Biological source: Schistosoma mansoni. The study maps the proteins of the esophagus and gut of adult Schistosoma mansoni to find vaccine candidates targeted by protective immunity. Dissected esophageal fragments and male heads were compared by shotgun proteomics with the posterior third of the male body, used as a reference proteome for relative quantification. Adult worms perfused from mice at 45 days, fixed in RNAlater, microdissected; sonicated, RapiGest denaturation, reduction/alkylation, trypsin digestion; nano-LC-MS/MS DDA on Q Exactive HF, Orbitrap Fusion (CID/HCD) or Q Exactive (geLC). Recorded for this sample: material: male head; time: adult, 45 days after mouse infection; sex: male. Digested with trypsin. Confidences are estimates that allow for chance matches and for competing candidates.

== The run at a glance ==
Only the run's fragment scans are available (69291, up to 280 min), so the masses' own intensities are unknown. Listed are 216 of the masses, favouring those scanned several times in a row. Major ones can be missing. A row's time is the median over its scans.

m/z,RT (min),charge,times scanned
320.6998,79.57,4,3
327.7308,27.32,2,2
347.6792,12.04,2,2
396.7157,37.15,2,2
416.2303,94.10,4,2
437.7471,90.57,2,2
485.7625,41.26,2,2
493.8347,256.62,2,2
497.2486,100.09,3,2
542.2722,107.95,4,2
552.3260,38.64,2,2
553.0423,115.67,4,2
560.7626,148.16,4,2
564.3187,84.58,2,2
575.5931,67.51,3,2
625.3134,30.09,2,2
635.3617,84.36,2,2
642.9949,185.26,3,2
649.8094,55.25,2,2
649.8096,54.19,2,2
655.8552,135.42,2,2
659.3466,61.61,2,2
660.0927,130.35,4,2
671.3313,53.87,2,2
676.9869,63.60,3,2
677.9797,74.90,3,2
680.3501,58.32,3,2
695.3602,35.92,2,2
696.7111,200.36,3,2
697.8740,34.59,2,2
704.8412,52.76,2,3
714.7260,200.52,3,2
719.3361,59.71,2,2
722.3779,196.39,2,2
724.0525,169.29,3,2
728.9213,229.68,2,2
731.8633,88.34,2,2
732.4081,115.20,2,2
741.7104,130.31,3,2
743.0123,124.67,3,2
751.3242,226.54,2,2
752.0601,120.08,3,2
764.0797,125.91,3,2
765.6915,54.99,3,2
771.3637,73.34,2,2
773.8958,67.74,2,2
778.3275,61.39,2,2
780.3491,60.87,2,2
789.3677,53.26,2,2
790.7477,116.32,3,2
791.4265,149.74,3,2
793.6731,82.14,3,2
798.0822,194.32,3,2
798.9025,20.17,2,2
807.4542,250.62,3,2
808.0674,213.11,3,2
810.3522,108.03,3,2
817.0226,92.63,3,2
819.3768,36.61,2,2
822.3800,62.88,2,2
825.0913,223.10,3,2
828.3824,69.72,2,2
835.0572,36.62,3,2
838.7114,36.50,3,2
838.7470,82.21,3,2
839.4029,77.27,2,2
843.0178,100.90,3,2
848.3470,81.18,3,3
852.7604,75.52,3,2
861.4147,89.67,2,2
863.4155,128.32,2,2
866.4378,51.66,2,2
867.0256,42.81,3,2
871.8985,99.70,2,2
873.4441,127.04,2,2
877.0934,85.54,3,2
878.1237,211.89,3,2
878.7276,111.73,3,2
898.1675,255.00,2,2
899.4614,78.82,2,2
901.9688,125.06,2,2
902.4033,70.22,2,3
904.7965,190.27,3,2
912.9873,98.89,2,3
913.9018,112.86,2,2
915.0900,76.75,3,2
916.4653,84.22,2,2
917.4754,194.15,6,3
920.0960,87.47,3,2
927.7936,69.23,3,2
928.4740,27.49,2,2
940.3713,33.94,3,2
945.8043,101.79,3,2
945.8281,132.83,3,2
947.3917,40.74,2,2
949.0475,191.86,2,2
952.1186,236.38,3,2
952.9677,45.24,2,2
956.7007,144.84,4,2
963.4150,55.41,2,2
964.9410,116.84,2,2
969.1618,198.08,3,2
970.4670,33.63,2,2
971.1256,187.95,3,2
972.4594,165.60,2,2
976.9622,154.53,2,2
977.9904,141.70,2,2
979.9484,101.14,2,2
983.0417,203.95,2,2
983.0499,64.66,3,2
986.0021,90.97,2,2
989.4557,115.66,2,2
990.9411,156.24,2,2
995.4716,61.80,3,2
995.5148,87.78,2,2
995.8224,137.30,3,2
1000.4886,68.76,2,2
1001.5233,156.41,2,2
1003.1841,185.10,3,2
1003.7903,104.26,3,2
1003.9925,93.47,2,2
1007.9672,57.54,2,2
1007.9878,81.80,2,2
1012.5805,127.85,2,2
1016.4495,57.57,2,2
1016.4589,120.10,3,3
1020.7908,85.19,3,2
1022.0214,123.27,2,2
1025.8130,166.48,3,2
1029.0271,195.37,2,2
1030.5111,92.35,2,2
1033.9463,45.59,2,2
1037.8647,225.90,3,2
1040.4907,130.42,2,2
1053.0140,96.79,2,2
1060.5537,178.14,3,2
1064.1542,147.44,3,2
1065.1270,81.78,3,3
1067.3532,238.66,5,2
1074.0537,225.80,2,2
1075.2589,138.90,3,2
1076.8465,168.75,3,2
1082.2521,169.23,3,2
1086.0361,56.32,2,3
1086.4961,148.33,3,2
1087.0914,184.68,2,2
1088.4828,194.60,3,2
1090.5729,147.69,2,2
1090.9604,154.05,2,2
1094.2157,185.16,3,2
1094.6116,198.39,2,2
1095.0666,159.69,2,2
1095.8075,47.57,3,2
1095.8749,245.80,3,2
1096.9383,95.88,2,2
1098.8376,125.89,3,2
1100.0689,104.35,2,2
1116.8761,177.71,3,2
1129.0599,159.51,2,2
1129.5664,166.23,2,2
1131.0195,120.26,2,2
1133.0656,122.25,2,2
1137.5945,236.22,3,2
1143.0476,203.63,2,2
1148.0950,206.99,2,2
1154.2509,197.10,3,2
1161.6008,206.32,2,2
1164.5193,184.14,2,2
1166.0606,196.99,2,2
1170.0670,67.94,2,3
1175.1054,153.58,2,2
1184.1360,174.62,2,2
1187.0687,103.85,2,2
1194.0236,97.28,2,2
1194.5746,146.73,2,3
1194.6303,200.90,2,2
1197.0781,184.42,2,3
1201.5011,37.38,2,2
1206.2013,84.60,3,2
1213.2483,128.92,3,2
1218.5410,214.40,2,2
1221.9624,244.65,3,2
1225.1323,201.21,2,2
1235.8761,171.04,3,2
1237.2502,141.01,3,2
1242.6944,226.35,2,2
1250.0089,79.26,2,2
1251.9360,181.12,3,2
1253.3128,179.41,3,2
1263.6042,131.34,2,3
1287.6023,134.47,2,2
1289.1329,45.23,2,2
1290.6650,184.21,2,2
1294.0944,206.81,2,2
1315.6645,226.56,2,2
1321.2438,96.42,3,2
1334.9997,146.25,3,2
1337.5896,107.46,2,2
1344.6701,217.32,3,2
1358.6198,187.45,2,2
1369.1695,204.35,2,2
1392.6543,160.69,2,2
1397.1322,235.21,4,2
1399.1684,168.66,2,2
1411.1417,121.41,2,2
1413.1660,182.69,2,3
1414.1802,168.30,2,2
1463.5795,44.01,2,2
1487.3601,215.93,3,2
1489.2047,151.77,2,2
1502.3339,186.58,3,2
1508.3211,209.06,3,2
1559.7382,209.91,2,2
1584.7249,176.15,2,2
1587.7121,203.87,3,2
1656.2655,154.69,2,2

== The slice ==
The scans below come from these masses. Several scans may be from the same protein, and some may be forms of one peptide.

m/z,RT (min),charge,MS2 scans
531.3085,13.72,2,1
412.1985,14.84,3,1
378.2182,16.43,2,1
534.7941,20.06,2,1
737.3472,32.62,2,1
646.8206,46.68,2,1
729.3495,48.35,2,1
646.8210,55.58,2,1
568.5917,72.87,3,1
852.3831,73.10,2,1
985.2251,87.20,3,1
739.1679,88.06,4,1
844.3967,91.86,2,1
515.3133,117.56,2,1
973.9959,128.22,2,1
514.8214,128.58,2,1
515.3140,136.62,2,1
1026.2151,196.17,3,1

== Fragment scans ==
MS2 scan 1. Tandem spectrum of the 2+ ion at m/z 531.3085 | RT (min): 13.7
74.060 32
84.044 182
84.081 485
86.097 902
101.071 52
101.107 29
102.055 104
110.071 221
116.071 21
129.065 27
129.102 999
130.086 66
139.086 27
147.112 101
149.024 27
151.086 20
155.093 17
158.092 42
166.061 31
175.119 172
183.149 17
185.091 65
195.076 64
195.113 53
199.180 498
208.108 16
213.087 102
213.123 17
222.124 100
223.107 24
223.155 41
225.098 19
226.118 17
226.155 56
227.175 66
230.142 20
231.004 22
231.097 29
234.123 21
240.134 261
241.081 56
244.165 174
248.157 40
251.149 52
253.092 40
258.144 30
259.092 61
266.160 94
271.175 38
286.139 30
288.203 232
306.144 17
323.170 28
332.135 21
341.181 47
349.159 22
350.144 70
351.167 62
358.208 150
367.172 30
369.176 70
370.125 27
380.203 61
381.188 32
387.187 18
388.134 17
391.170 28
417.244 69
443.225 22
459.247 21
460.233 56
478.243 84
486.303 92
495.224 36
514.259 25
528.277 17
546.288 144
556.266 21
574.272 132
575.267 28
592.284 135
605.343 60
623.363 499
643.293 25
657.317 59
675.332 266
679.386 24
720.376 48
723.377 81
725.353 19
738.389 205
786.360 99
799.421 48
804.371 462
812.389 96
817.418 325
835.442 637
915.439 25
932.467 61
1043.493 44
Fragment matches: y1 +K (147.112); y2 +P (244.165); y3 +N (358.208); y4 +K (486.303); y5 +H (623.363); y6 +D (738.389); y7 +P (835.442); b2 +LL (227.175); y1-H2O (129.102); y1-NH3 (130.086); y2-H2O (226.155); y3-NH3 (341.181); y6-H2O (720.376); a2 (199.180); int(PDH) (350.144); int(HKN) (380.203); int(DHK) (381.188); int(PDHK) (478.243); int(PDHKN) (592.284); immonium K-NH3 (84.081); immonium L/I (86.097); immonium K (101.107); immonium H (110.071)
Putative peptide: LLPDHKNPK
Assignment confidence: 99%
From: Acetyltransferase component of pyruvate dehydrogenase complex (A0A5K4EZ50)
Looks chimeric with: EKEEEEIR (2+), giving y1 (175.119); b2 (258.144); y2 (288.203); b3 (387.187); y3 (417.244); y4 (546.288); y5 (675.332); y6 (804.371); y7 (932.467)

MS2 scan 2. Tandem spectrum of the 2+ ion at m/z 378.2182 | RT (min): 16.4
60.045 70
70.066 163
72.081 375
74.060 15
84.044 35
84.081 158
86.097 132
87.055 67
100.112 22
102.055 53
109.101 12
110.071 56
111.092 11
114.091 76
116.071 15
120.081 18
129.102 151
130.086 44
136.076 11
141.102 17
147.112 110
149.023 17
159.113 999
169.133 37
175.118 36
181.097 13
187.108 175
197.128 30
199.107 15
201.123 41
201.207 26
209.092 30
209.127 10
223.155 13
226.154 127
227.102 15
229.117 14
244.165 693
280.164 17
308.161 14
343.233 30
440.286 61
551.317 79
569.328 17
Fragment matches: y1 +K (147.112); y2 +P (244.165); y3 +V (343.233); y4 +P (440.286); y5 +E (569.328); b2 +SV (187.108); y1-H2O (129.102); y1-NH3 (130.086); y2-H2O (226.154); y5-H2O (551.317); a1 (60.045); a2 (159.113); int(PV-CO) (169.133); int(PV) (197.128); int(EP-CO) (199.107); int(VE-CO) (201.123); int(EP-H2O) (209.092); int(EP) (227.102); int(VE) (229.117); immonium P (70.066); immonium V (72.081); immonium E-H2O (84.044); immonium K-NH3 (84.081); immonium E (102.055)
Putative peptide: SVEPVPK
Assignment confidence: 99%
From: Acetyltransferase component of pyruvate dehydrogenase complex (A0A5K4EZ50)

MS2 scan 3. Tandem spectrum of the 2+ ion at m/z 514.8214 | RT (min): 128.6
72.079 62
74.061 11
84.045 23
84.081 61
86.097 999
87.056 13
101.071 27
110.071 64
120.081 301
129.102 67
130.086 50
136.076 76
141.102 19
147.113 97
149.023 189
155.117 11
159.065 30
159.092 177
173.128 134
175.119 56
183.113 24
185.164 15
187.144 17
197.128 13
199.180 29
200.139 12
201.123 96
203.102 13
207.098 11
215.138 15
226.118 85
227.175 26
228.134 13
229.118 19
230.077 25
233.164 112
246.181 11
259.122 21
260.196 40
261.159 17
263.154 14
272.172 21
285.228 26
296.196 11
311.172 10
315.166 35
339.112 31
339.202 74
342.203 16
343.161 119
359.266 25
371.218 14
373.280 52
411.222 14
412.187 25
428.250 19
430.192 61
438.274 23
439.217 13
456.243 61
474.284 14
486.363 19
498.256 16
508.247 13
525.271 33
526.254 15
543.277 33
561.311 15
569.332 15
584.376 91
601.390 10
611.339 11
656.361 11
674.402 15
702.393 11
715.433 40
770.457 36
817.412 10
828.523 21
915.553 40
Fragment matches: y1 +K (147.113); y2 +I (260.196); y3 +L (373.280); y4 +I (486.363); y5 +D (601.390); y6 +N (715.433); y7 +L (828.523); y8 +S (915.553); b2 +IS (201.123); b4 +LN (428.250); b5 +D (543.277); b6 +I (656.361); y1-H2O (129.102); y1-NH3 (130.086); b2-H2O (183.113); b3-H2O (296.196); b4-NH3 (411.222); b5-H2O (525.271); b5-NH3 (526.254); a2 (173.128); int(IL-CO) (199.180); int(LN-CO) (200.139); int(IL) (227.175); int(LN) (228.134); int(DI) (229.118); int(ND) (230.077); int(SLN) (315.166); int(DIL) (342.203); int(LND) (343.161); int(SLND) (430.192); int(LNDI) (456.243); immonium K-NH3 (84.081); immonium L/I (86.097); immonium N (87.056)
Putative peptide: ISLNDILIK
Assignment confidence: 99%
From: Acetyltransferase component of pyruvate dehydrogenase complex (A0A5K4EZ50)

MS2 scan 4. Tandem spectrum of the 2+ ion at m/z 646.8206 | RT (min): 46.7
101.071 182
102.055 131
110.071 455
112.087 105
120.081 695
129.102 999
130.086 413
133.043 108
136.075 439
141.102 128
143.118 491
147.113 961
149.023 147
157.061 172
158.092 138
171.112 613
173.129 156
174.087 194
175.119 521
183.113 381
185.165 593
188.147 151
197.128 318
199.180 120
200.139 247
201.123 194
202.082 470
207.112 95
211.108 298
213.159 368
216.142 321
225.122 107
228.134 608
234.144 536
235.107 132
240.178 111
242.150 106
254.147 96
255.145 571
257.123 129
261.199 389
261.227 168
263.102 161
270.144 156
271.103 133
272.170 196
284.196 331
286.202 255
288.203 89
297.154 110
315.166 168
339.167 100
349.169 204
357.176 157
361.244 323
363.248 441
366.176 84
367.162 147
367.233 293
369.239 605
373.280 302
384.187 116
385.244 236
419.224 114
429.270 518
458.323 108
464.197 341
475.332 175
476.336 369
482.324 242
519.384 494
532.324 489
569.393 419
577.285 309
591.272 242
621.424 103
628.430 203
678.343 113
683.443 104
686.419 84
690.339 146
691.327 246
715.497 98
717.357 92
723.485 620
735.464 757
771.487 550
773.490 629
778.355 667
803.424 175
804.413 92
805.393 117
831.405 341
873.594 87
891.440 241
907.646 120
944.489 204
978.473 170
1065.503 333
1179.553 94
Fragment matches: y1 +K (147.113); y2 +S (234.144); y3 +D (349.169); y4 +N(deam) (464.197); y5 +L (577.285); y6 +N (691.327); y7 +S (778.355); y8 +L (891.440); y9 +S (978.473); y10 +S (1065.503); y11 +N (1179.553); b2 +IN (228.134); b3 +S (315.166); y1-H2O (129.102); y1-NH3 (130.086); b2-NH3 (211.108); b3-H2O (297.154); b4-H2O (384.187); a2 (200.139)
Putative peptide: INSSLSNLN(deam)DSK
Assignment confidence: 98%
From: Acetyltransferase component of pyruvate dehydrogenase complex (A0A5K4EZ50)

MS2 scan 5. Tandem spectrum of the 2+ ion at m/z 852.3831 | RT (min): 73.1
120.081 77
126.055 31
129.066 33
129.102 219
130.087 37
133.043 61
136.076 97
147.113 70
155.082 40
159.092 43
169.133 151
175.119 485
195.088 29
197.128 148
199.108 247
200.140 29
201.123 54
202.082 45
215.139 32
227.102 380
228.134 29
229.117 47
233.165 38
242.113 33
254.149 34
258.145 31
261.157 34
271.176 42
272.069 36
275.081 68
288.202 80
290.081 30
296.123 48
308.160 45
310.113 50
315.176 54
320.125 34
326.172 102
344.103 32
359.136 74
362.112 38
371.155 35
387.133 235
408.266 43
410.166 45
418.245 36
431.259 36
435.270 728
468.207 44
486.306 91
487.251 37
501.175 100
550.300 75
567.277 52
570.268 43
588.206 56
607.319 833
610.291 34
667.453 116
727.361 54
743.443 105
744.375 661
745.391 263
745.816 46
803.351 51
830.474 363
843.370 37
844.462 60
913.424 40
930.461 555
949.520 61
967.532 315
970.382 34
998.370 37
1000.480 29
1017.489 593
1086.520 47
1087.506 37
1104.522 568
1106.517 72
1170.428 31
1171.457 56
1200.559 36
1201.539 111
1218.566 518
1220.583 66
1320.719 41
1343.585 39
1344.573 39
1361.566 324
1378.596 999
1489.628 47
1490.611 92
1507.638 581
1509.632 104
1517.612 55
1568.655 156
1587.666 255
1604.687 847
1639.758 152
Fragment matches: y1 +R (175.119); y2 +I (288.202); y3 +F (435.270); y4 +D (550.300); y5 +G (607.319); y6 +H (744.375); y7 +W (930.461); y8 +S (1017.489); y9 +S (1104.522); y10 +N (1218.566); y11 +C(cam) (1378.596); y12 +E (1507.638); y13 +P (1604.687); b2 +VP (197.128); b3 +E (326.172); y2-NH3 (271.176); y3-NH3 (418.245); y7-NH3 (913.424); y9-H2O (1086.520); y9-NH3 (1087.506); y10-H2O (1200.559); y10-NH3 (1201.539); y11-NH3 (1361.566); y12-H2O (1489.628); y12-NH3 (1490.611); y12-NH3^2 (745.816); y13-NH3 (1587.666); b3-H2O (308.160); a2 (169.133); precursor-H2O^2 (843.370); int(HG) (195.088); int(PE-CO) (199.108); int(NS) (202.082); int(PE) (227.102); int(EC(cam)-H2O) (272.069); int(C(cam)N) (275.081); int(EC(cam)) (290.081); int(HGD) (310.113); int(GDF) (320.125); int(C(cam)NS-H2O) (344.103); int(C(cam)NS) (362.112); int(PEC(cam)) (387.133); int(PEC(cam)N) (501.175); int(PEC(cam)NS) (588.206); immonium F (120.081); immonium C(cam) (133.043); immonium W (159.092)
Putative peptide: VPEC(cam)NSSWHGDFIR
Assignment confidence: 99%
From: Acetyltransferase component of pyruvate dehydrogenase complex (A0A5K4EZ50)

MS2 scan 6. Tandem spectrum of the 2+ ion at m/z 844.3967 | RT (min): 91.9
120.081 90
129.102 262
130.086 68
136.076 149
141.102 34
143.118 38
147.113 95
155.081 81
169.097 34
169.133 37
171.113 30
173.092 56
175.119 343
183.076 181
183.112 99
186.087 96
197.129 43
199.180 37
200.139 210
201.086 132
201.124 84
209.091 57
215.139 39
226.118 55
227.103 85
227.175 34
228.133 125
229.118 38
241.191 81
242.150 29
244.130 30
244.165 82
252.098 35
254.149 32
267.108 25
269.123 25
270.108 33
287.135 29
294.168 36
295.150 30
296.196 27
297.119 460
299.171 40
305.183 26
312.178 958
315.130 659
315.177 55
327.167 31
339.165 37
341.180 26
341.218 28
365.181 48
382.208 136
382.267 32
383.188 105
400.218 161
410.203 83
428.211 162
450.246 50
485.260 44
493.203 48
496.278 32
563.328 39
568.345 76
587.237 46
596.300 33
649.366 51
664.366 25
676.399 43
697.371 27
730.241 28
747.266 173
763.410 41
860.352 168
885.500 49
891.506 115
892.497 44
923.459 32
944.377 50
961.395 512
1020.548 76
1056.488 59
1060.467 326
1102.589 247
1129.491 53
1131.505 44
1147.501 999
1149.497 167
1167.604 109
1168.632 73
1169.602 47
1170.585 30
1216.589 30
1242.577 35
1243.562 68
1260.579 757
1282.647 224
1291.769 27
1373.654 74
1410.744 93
Fragment matches: y1 +R (175.119); y2 +H (312.178); y4 +C(cam)D (587.237); y5 +C(cam) (747.266); y6 +L (860.352); y7 +T (961.395); y8 +V (1060.467); y9 +S (1147.501); y10 +L (1260.579); y11 +I (1373.654); b2 +EA (201.086); b3 +N (315.130); b4 +I (428.211); y2-H2O (294.168); y2-NH3 (295.150); y5-NH3 (730.241); y7-NH3 (944.377); y9-H2O (1129.491); y10-H2O (1242.577); b2-H2O (183.076); b3-H2O (297.119); b4-H2O (410.203); a2 (173.092); a3 (287.135); a4 (400.218); int(LS-H2O) (183.112); int(AN) (186.087); int(TL-H2O) (197.129); int(IL-CO) (199.180); int(NI-CO) (200.139); int(LS) (201.124); int(TL) (215.139); int(IL) (227.175); int(NI) (228.133); int(ANI) (299.171); int(NIL) (341.218)
Putative peptide: EANILSVTLC(cam)C(cam)DHR
Assignment confidence: 99%
From: Acetyltransferase component of pyruvate dehydrogenase complex (A0A5K4EZ50)

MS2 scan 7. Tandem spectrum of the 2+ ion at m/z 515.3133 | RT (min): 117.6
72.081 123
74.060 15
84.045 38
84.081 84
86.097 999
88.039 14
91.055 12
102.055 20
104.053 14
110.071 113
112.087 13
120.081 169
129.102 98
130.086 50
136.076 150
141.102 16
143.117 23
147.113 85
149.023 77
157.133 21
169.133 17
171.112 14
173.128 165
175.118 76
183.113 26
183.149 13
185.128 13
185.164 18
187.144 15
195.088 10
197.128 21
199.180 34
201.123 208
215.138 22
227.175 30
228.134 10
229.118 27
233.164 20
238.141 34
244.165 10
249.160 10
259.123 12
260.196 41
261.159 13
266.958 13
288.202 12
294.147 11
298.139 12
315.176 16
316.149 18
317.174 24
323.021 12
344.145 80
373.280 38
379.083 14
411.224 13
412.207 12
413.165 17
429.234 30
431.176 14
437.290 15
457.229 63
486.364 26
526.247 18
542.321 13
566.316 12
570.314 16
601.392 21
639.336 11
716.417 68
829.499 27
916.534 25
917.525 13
Compared with scan 3, the neutral mass is about 0.98 Da heavier. Shared peaks include scan 3's b2, y1, y2, y3, y4 and y5. Shifted by that mass: scan 3's b4 to 429.234, y6 to 716.417, y7 to 829.499, y8 to 916.534.
Fragment matches: y1 +K (147.113); y2 +I (260.196); y3 +L (373.280); y4 +I (486.364); y5 +D (601.392); y6 +N(deam) (716.417); y7 +L (829.499); y8 +S (916.534); b2 +IS (201.123); b4 +LN(deam) (429.234); y1-H2O (129.102); y1-NH3 (130.086); b2-H2O (183.113); b4-H2O (411.224); b4-NH3 (412.207); b5-H2O (526.247); b6-H2O (639.336); a2 (173.128); int(IL-CO) (199.180); int(IL) (227.175); int(LN(deam)) (229.118); int(SLN(deam)-H2O) (298.139); int(SLN(deam)) (316.149); int(LN(deam)D) (344.145); int(SLN(deam)D) (431.176); int(LN(deam)DI) (457.229); immonium K-NH3 (84.081); immonium L/I (86.097); immonium D (88.039)
Putative peptide: ISLN(deam)DILIK
Assignment confidence: 99%
From: Acetyltransferase component of pyruvate dehydrogenase complex (A0A5K4EZ50)

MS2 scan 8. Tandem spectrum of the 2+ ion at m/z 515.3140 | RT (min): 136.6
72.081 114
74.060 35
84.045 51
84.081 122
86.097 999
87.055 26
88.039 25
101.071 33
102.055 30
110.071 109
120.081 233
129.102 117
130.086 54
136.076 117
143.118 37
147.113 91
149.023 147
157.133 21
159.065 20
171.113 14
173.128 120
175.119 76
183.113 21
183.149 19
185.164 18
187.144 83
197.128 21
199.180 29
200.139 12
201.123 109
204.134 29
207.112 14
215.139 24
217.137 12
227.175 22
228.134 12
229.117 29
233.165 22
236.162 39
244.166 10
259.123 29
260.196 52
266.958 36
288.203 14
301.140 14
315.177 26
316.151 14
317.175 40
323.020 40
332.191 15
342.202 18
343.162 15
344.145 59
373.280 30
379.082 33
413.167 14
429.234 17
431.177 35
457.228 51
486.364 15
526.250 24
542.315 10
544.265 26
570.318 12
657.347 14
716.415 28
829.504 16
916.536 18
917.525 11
The same precursor as scan 7, but 19 min later. Shared peaks include scan 7's b4, y1, y2, y3, y4, y6, y7 and y8.
Fragment matches: y1 +K (147.113); y2 +I (260.196); y3 +L (373.280); y4 +I (486.364); y6 +N(deam)D (716.415); y7 +L (829.504); y8 +S (916.536); b2 +IS (201.123); b4 +LN(deam) (429.234); b5 +D (544.265); b6 +I (657.347); y1-H2O (129.102); y1-NH3 (130.086); b2-H2O (183.113); b5-H2O (526.250); a2 (173.128); int(IL-CO) (199.180); int(IL) (227.175); int(LN(deam)) (229.117); int(SLN(deam)) (316.151); int(DIL) (342.202); int(LN(deam)D) (344.145); int(SLN(deam)D) (431.177); int(LN(deam)DI) (457.228); immonium K-NH3 (84.081); immonium L/I (86.097); immonium D (88.039)
Putative peptide: ISLN(deam)DILIK
Assignment confidence: 99%
From: Acetyltransferase component of pyruvate dehydrogenase complex (A0A5K4EZ50)

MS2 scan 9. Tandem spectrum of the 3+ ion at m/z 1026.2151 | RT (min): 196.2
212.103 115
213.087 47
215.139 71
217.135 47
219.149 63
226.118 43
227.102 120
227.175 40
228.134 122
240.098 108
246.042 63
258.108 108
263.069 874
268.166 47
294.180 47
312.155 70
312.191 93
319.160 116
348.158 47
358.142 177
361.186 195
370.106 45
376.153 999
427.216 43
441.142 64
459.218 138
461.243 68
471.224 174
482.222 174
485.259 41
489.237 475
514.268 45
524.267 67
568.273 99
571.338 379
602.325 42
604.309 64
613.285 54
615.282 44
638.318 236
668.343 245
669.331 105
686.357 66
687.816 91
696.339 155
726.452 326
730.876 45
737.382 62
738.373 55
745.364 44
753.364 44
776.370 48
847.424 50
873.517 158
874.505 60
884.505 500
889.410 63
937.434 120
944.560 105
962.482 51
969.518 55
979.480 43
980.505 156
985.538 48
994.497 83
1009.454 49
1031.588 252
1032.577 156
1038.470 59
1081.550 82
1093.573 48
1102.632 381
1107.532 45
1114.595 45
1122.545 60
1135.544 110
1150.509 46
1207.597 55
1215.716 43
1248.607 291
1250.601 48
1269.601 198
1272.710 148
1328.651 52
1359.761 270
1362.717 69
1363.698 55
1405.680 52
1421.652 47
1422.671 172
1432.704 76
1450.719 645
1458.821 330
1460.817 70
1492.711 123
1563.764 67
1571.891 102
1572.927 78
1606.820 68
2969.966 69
Fragment matches: y6 (726.452); y7 +F (873.517); y8 +A (944.560); y9 +S (1031.588); y10 +A (1102.632); y11 +L (1215.716); y12 +G (1272.710); y13 +S (1359.761); y14 +V (1458.821); y15 +I (1571.891); b2 +QE (258.108); b14^2 (753.364); b2-H2O (240.098); b13-H2O^2 (687.816); b19-NH3^2 (979.480); b22-H2O^2 (1093.573)
Putative peptide: QEPLTDADLGSHQIIVSGLASAFPELLVR
Assignment confidence: 90%
From: Inositol-1(or 4)-monophosphatase 3 (A0A3Q0KT85)

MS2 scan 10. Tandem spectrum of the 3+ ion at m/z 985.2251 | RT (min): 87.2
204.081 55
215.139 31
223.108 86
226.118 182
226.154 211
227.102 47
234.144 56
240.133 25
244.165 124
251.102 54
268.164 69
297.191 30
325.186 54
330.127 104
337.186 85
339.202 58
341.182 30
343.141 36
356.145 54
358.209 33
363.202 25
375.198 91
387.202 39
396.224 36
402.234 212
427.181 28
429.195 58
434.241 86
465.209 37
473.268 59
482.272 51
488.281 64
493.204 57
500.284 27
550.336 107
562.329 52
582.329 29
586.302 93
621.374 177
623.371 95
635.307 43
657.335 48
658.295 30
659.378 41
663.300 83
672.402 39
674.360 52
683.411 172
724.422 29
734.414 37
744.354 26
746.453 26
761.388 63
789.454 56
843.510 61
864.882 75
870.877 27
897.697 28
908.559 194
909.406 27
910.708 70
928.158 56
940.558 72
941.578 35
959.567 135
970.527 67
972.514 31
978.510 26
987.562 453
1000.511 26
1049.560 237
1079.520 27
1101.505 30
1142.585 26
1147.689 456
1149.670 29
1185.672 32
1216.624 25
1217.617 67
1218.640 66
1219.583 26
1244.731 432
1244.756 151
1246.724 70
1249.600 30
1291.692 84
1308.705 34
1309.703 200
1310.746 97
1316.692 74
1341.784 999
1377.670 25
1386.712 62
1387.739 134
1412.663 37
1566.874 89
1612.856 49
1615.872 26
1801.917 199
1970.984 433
Fragment matches: y2 +SK (234.144); y4 +PA (402.234); y5 +A (473.268); y7 +PI (683.411); y9 +PK (908.559); y12 +PAA (1147.689); y13 +P (1244.731); y14 +P (1341.784); y16 +PQ (1566.874); b3 +AEE (330.127); b4 +V (429.195); b9 (978.510); b10 +A (1049.560); b14 (1387.739); b16 +PQ (1612.856); int(APA) (240.133); int(VAP) (268.164); int(APK) (297.191); int(PQV) (325.186); int(PPAA) (337.186); int(VAPA) (339.202); int(PPPA) (363.202); int(PQVA) (396.224); int(PPPAA) (434.241); int(PKPQV) (550.336); int(PPAAPK) (562.329)
Putative peptide: AEEVPKPQVAPAVAPQPPPAAPKPIAPASK
Assignment confidence: 90%
From: Acetyltransferase component of pyruvate dehydrogenase complex (A0A5K4EZ50)

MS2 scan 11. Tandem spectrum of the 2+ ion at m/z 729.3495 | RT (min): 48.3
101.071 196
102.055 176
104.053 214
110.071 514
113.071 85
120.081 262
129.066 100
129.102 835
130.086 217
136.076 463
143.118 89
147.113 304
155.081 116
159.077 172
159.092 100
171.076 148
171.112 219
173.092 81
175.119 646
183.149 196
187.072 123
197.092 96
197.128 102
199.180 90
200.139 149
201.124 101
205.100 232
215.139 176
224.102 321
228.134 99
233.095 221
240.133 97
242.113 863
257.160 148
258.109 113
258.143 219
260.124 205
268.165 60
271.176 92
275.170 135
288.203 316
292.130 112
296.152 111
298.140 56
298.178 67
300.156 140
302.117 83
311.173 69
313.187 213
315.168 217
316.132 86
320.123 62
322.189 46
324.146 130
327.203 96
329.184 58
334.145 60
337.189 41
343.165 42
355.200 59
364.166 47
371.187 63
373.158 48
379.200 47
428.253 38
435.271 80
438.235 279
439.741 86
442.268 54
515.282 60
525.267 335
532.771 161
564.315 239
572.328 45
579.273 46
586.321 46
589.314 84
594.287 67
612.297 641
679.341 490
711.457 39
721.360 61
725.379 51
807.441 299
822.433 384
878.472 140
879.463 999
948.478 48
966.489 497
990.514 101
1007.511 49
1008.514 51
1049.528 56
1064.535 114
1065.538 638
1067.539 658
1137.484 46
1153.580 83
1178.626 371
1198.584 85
Fragment matches: y1 +K (147.113); y2 +Q (275.170); y3 +Y (438.235); y4 +S (525.267); y5 +S (612.297); y6 +I (725.379); y7 +P (822.433); y8 +G (879.463); y9 +S (966.489); y10 +T (1067.539); y11 +M (1198.584); b2 +AS (159.077); b3 +T (260.124); y1-H2O (129.102); y1-NH3 (130.086); y2-H2O (257.160); y2-NH3 (258.143); y5-H2O (594.287); y9-H2O (948.478); y10-H2O (1049.528); b3-H2O (242.113); b4-H2O (373.158); int(GPI) (268.165); int(PIS) (298.178); int(TMT-H2O) (316.132); int(TMT) (334.145); int(SGPI) (355.200); immonium Q (101.071); immonium M (104.053); immonium Y (136.076)
Putative peptide: ASTMTSGPISSYQK
Assignment confidence: 99%
From: Acetyltransferase component of pyruvate dehydrogenase complex (A0A5K4EZ50)

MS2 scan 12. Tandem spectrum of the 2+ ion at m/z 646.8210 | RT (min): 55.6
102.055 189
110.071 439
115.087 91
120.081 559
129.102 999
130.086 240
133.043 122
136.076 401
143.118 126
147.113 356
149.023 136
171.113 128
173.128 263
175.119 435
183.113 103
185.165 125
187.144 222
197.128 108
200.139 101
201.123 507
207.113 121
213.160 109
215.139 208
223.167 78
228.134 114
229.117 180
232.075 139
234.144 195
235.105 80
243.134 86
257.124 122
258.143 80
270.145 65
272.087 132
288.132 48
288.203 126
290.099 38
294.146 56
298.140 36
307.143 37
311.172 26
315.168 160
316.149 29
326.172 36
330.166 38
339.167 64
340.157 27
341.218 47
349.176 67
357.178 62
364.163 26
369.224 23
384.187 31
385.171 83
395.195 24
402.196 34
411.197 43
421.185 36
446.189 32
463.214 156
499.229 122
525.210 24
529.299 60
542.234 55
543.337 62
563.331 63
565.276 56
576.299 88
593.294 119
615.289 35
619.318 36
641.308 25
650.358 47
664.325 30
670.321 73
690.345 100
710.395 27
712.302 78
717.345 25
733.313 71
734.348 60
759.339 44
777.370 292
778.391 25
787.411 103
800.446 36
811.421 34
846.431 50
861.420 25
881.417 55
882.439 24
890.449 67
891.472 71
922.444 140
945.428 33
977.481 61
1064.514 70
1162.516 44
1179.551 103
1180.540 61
Same precursor as scan 4, but 9 min later. A modification may sit on another residue here, which would move the fragments between the two sites. The peaks in common include scan 4's y1, y2, y3 and y11.
Fragment matches: y1 +K (147.113); y2 +S (234.144); y3 +D (349.176); y4 +N (463.214); y5 +L (576.299); y6 +N (690.345); y7 +S (777.370); y8 +L (890.449); y9 +S (977.481); y10 +S (1064.514); y11 +N(deam) (1179.551); b2 +IN(deam) (229.117); b3 +S (316.149); b7 (717.345); y1-H2O (129.102); y1-NH3 (130.086); y4-NH3 (446.189); y11-NH3 (1162.516); b3-H2O (298.140); b4-H2O (385.171); a2 (201.123); int(N(deam)SS-H2O) (272.087); int(N(deam)SS) (290.099); int(LSN) (315.168); int(SLSN) (402.196)
Putative peptide: IN(deam)SSLSNLNDSK
Assignment confidence: 99%
From: Acetyltransferase component of pyruvate dehydrogenase complex (A0A5K4EZ50)

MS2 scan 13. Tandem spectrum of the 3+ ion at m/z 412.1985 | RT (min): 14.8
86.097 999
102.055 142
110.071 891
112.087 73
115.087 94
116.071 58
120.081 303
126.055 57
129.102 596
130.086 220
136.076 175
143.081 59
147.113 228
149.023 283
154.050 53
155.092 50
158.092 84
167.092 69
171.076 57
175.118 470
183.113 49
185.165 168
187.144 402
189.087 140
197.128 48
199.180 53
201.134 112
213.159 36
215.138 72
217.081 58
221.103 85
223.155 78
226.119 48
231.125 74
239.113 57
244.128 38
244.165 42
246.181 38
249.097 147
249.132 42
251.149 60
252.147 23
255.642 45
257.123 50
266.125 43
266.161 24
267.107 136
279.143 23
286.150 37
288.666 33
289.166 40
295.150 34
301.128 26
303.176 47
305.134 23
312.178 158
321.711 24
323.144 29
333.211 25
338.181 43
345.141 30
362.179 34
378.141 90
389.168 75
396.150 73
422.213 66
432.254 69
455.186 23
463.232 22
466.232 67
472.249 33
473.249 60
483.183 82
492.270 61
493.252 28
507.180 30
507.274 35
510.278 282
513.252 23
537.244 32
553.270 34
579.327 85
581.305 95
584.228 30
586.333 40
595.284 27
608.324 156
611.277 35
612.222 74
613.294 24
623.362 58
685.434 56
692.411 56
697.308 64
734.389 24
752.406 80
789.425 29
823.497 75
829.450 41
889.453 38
Fragment matches: y1 +R (175.118); y2 +H (312.178); y4 +PT (510.278); y4^2 (255.642); y5 +L (623.362); y6 +E (752.406); y7 +H (889.453); b2 +SE (217.081); b4 +EH (483.183); b5 +E (612.222); y1-NH3 (158.092); y2-NH3 (295.150); y4-H2O (492.270); y4-NH3 (493.252); y5-H2O^2 (303.176); y6-H2O (734.389); a2 (189.087); a4 (455.186); a5 (584.228); int(EEH-H2O) (378.141); int(EEH) (396.150); immonium L/I (86.097); immonium E (102.055); immonium H (110.071); immonium R-NH3 (112.087)
Putative peptide: SEEHELPTHR
Assignment confidence: 99%
From: Inositol-1(or 4)-monophosphatase 3 (A0A3Q0KT85)

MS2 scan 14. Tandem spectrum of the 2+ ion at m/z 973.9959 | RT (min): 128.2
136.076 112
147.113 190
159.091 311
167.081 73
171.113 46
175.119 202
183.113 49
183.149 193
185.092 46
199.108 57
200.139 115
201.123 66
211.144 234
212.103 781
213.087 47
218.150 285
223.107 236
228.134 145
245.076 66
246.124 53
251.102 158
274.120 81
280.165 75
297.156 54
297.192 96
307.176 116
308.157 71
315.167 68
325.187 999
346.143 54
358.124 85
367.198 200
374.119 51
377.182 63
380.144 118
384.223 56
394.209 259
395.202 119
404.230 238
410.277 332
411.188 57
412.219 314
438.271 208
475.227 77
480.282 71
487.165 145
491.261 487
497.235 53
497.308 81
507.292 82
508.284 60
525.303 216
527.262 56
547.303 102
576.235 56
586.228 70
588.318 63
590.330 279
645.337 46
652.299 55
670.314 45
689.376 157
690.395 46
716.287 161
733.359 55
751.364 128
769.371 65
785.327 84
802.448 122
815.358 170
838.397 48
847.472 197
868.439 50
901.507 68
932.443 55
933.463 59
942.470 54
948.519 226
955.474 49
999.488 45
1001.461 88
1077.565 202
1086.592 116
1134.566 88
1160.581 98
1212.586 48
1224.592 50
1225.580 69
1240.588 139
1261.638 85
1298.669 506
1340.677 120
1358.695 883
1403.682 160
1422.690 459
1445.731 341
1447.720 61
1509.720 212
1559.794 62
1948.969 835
Fragment matches: y1 +K (147.113); y2 +A (218.150); y3 +W (404.230); y4 +S (491.261); y5 +V (590.330); y8 +GTV (847.472); y9 +T (948.519); y10 +E (1077.565); y11 +M(ox) (1224.592); y13 +PT (1422.690); y14 +S (1509.720); b2 +LP (211.144); b3 +N (325.187); b4 +L (438.271); b5 +S (525.303); b9 (999.488); y2-H2O (200.139); y2-NH3 (201.123); y12-CH4SO (1261.638); y13-CH4SO (1358.695); y14-CH4SO (1445.731); b3-H2O (307.176); b3-NH3 (308.157); b5-H2O (507.292); b12-H2O (1240.588); a2 (183.149); a3 (297.192); a4 (410.277); a5 (497.308); int(NLS-H2O) (297.156); int(NLS) (315.167); int(PTM(ox)) (346.143); int(PNLS) (412.219); int(PTM(ox)ET) (576.235); immonium W (159.091)
Putative peptide: LPNLSPTM(ox)ETGTVVSWAK
Assignment confidence: 99%
From: Acetyltransferase component of pyruvate dehydrogenase complex (A0A5K4EZ50)

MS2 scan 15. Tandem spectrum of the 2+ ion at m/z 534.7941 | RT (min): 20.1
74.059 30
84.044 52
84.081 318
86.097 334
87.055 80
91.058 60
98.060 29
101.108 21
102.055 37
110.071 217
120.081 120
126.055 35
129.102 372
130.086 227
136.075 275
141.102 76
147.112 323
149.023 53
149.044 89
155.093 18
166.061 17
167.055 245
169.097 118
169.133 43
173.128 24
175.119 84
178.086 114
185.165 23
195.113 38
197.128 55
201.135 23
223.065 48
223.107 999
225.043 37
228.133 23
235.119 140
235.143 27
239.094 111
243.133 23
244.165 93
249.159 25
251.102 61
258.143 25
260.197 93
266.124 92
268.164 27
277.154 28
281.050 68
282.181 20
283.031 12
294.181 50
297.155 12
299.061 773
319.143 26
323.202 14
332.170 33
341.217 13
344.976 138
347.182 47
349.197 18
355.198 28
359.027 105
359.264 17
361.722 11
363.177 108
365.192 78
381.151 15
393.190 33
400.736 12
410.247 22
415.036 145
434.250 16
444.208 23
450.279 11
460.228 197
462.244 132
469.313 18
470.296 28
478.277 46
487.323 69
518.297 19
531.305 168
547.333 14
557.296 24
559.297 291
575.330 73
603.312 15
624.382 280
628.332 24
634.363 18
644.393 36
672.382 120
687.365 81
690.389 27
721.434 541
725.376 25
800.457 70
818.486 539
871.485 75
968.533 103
Fragment matches: y1 +K (147.112); y2 +I (260.197); y3 +V (359.264); y4 +Q (487.323); y4^2 (244.165); y5 +H (624.382); y6 +P (721.434); y7 +P (818.486); b2 +SY (251.102); y1-H2O (129.102); y1-NH3 (130.086); y4-H2O (469.313); y4-NH3 (470.296); a2 (223.107); int(PPH) (332.170); int(QVI) (341.217); int(PHQ) (363.177); int(HQV) (365.192); int(PPHQ) (460.228); int(PHQV) (462.244); int(HQVI) (478.277); int(PPHQV) (559.297); int(PHQVI) (575.330); int(PPHQVI) (672.382); immonium Q-NH3 (84.044); immonium K-NH3 (84.081); immonium L/I (86.097); immonium K (101.108); immonium H (110.071); immonium Y (136.075)
Putative peptide: SYPPHQVIK
Assignment confidence: 99%
From: Acetyltransferase component of pyruvate dehydrogenase complex (A0A5K4EZ50)

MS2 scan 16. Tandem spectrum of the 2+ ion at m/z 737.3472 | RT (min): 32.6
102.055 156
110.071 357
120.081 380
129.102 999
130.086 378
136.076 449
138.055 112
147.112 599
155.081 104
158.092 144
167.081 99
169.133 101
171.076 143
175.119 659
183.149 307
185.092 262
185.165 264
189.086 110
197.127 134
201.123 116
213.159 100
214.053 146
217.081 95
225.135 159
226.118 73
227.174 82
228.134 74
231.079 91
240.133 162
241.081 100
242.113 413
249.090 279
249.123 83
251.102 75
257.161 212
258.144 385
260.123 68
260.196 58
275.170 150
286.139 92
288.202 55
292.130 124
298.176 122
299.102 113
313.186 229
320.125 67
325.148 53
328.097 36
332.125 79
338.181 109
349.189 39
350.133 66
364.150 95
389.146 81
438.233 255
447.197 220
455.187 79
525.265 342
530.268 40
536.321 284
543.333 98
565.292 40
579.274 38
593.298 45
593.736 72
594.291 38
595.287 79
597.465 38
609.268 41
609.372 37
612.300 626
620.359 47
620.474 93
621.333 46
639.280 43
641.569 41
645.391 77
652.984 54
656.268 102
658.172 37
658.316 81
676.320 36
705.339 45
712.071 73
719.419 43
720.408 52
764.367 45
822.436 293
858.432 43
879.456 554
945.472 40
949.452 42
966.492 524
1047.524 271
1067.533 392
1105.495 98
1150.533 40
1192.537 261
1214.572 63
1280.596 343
Compared with scan 11, this peptide measures about 16.00 Da heavier. The peaks in common include scan 11's y2, y3, y4, y5, y7, y8, y9 and y10. Moved by the same mass: scan 11's y11 to 1214.572.
Fragment matches: y1 +K (147.112); y2 +Q (275.170); y3 +Y (438.233); y4 +S (525.265); y5 +S (612.300); y7 +PI (822.436); y8 +G (879.456); y9 +S (966.492); y10 +T (1067.533); y11 +M(ox) (1214.572); y12^2 +T (658.316); b3 +AST (260.123); y1-H2O (129.102); y1-NH3 (130.086); y2-H2O (257.161); y2-NH3 (258.144); y5-H2O (594.291); y9-NH3 (949.452); b3-H2O (242.113); b4-H2O (389.146); int(PIS) (298.176); immonium Y (136.076)
Putative peptide: ASTM(ox)TSGPISSYQK
Assignment confidence: 99%
From: Acetyltransferase component of pyruvate dehydrogenase complex (A0A5K4EZ50)

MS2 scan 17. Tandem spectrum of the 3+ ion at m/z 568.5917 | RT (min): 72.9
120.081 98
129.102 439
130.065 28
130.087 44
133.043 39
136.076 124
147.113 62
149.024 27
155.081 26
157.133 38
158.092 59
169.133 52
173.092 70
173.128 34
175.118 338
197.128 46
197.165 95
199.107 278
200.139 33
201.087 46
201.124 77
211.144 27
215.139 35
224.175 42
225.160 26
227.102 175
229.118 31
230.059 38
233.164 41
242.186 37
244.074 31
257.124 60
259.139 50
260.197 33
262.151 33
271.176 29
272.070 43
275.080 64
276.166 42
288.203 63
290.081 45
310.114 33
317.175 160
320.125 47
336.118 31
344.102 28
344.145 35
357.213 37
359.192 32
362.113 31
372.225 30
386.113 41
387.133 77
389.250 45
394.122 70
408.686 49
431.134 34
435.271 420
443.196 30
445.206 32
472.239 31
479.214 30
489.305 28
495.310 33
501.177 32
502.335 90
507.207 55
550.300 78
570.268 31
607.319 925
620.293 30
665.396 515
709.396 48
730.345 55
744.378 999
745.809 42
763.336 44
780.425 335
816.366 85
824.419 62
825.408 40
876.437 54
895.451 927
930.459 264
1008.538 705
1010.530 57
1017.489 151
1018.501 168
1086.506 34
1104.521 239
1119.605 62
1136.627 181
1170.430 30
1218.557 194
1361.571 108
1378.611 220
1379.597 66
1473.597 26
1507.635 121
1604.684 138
The same neutral mass as scan 5, at another charge and at about the same time. Recurring here: that scan's y5, y6, y7, y8, y9, y10, y12 and y13.
Fragment matches: y1 +R (175.118); y2 +I (288.203); y3 +F (435.271); y4 +D (550.300); y5 +G (607.319); y6 +H (744.378); y7 +W (930.459); y8 +S (1017.489); y9 +S (1104.521); y10 +N (1218.557); y12 +EC(cam) (1507.635); y13 +P (1604.684); b2 +VP (197.128); y1-NH3 (158.092); y2-NH3 (271.176); y9-H2O (1086.506); y11-NH3 (1361.571); y12-NH3^2 (745.809); a2 (169.133); int(HGD) (310.114); int(GDF) (320.125); int(C(cam)NS-H2O) (344.102); int(C(cam)NS) (362.113); int(PEC(cam)) (387.133); int(PEC(cam)N) (501.177); immonium F (120.081); immonium C(cam) (133.043); y8 isotope (1018.501)
Putative peptide: VPEC(cam)NSSWHGDFIR
Assignment confidence: 99%
From: Acetyltransferase component of pyruvate dehydrogenase complex (A0A5K4EZ50)

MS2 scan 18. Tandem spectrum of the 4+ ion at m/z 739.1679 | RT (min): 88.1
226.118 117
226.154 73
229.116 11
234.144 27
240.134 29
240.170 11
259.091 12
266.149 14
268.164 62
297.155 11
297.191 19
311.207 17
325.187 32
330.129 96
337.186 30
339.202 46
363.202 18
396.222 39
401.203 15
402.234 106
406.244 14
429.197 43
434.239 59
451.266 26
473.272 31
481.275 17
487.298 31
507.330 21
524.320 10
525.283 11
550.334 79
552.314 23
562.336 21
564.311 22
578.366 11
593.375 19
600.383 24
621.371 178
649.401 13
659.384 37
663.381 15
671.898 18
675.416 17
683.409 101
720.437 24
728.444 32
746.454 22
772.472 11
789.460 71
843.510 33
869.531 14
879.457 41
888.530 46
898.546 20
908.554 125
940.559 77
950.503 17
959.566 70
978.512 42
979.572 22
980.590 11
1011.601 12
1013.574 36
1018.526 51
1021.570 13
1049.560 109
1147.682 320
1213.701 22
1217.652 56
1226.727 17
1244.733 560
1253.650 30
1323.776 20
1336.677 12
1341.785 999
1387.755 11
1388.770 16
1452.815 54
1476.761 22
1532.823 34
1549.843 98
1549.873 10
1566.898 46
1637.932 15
The same neutral mass as scan 10, in a different charge state. Recurring here: scan 10's y4, y5, y7, y9, y12, y13, y14 and y16.
Fragment matches: y2 +SK (234.144); y4 +PA (402.234); y5 +A (473.272); y7 +PI (683.409); y9 +PK (908.554); y12 +PAA (1147.682); y13 +P (1244.733); y14 +P (1341.785); y16 +PQ (1566.898); y17 +A (1637.932); y21^3 (659.384); b3 +AEE (330.129); b4 +V (429.197); b8 (879.457); b10 +VA (1049.560); b10^2 (525.283); b12 +PA (1217.652); b14 +VA (1387.755); y13-H2O (1226.727); y14-H2O (1323.776); y15-NH3 (1452.815); y16-NH3 (1549.873); a4 (401.203); a10 (1021.570); int(PQ) (226.118); int(PK) (226.154); int(EV) (229.116); int(APA) (240.134); int(EE) (259.091); int(PPA) (266.149); int(VAP) (268.164); int(APQ) (297.155); int(APK) (297.191); int(PQV) (325.187); int(PPAA) (337.186); int(VAPA) (339.202); int(PPPA) (363.202); int(PQVA) (396.222); int(PPPAA) (434.239); int(PKPQ) (451.266); int(PKPIA) (507.330); int(PKPQV) (550.334); int(PPAAPK) (562.336); int(PQVAPA) (564.311); int(PKPQVA) (621.371); b14 isotope (1388.770)
Putative peptide: AEEVPKPQVAPAVAPQPPPAAPKPIAPASK
Assignment confidence: 99%
From: Acetyltransferase component of pyruvate dehydrogenase complex (A0A5K4EZ50)

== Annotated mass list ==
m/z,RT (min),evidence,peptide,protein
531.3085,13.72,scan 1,LLPDHKNPK,Acetyltransferase component of pyruvate dehydrogenase complex (A0A5K4EZ50)
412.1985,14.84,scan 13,SEEHELPTHR,Inositol-1(or 4)-monophosphatase 3 (A0A3Q0KT85)
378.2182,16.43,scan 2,SVEPVPK,Acetyltransferase component of pyruvate dehydrogenase complex (A0A5K4EZ50)
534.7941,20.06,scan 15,SYPPHQVIK,Acetyltransferase component of pyruvate dehydrogenase complex (A0A5K4EZ50)
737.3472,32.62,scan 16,ASTM(ox)TSGPISSYQK,Acetyltransferase component of pyruvate dehydrogenase complex (A0A5K4EZ50)
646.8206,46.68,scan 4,INSSLSNLN(deam)DSK,Acetyltransferase component of pyruvate dehydrogenase complex (A0A5K4EZ50)
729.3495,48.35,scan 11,ASTMTSGPISSYQK,Acetyltransferase component of pyruvate dehydrogenase complex (A0A5K4EZ50)
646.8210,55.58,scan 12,IN(deam)SSLSNLNDSK,Acetyltransferase component of pyruvate dehydrogenase complex (A0A5K4EZ50)
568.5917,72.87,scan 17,VPEC(cam)NSSWHGDFIR,Acetyltransferase component of pyruvate dehydrogenase complex (A0A5K4EZ50)
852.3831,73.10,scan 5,VPEC(cam)NSSWHGDFIR,Acetyltransferase component of pyruvate dehydrogenase complex (A0A5K4EZ50)
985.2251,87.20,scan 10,AEEVPKPQVAPAVAPQPPPAAPKPIAPASK,Acetyltransferase component of pyruvate dehydrogenase complex (A0A5K4EZ50)
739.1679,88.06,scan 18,AEEVPKPQVAPAVAPQPPPAAPKPIAPASK,Acetyltransferase component of pyruvate dehydrogenase complex (A0A5K4EZ50)
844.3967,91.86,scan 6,EANILSVTLC(cam)C(cam)DHR,Acetyltransferase component of pyruvate dehydrogenase complex (A0A5K4EZ50)
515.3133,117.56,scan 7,ISLN(deam)DILIK,Acetyltransferase component of pyruvate dehydrogenase complex (A0A5K4EZ50)
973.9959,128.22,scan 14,LPNLSPTM(ox)ETGTVVSWAK,Acetyltransferase component of pyruvate dehydrogenase complex (A0A5K4EZ50)
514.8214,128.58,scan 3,ISLNDILIK,Acetyltransferase component of pyruvate dehydrogenase complex (A0A5K4EZ50)
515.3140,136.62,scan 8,ISLN(deam)DILIK,Acetyltransferase component of pyruvate dehydrogenase complex (A0A5K4EZ50)
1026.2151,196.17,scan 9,QEPLTDADLGSHQIIVSGLASAFPELLVR,Inositol-1(or 4)-monophosphatase 3 (A0A3Q0KT85)

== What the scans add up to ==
- Scans 1, 2, 3, 4, 5, 6, 7, 8, 10, 11, 12, 14, 15, 16, 17 and 18: 10 peptides of Acetyltransferase component of pyruvate dehydrogenase complex (A0A5K4EZ50). These scans cover residues 61-87, 166-195, 246-259, 304-331, 340-353, 446-454 and 458-471 of its 497 residues.
- Scans 9 and 13: 2 peptides of Inositol-1(or 4)-monophosphatase 3 (A0A3Q0KT85). These scans cover residues 81-119 of its 345 residues.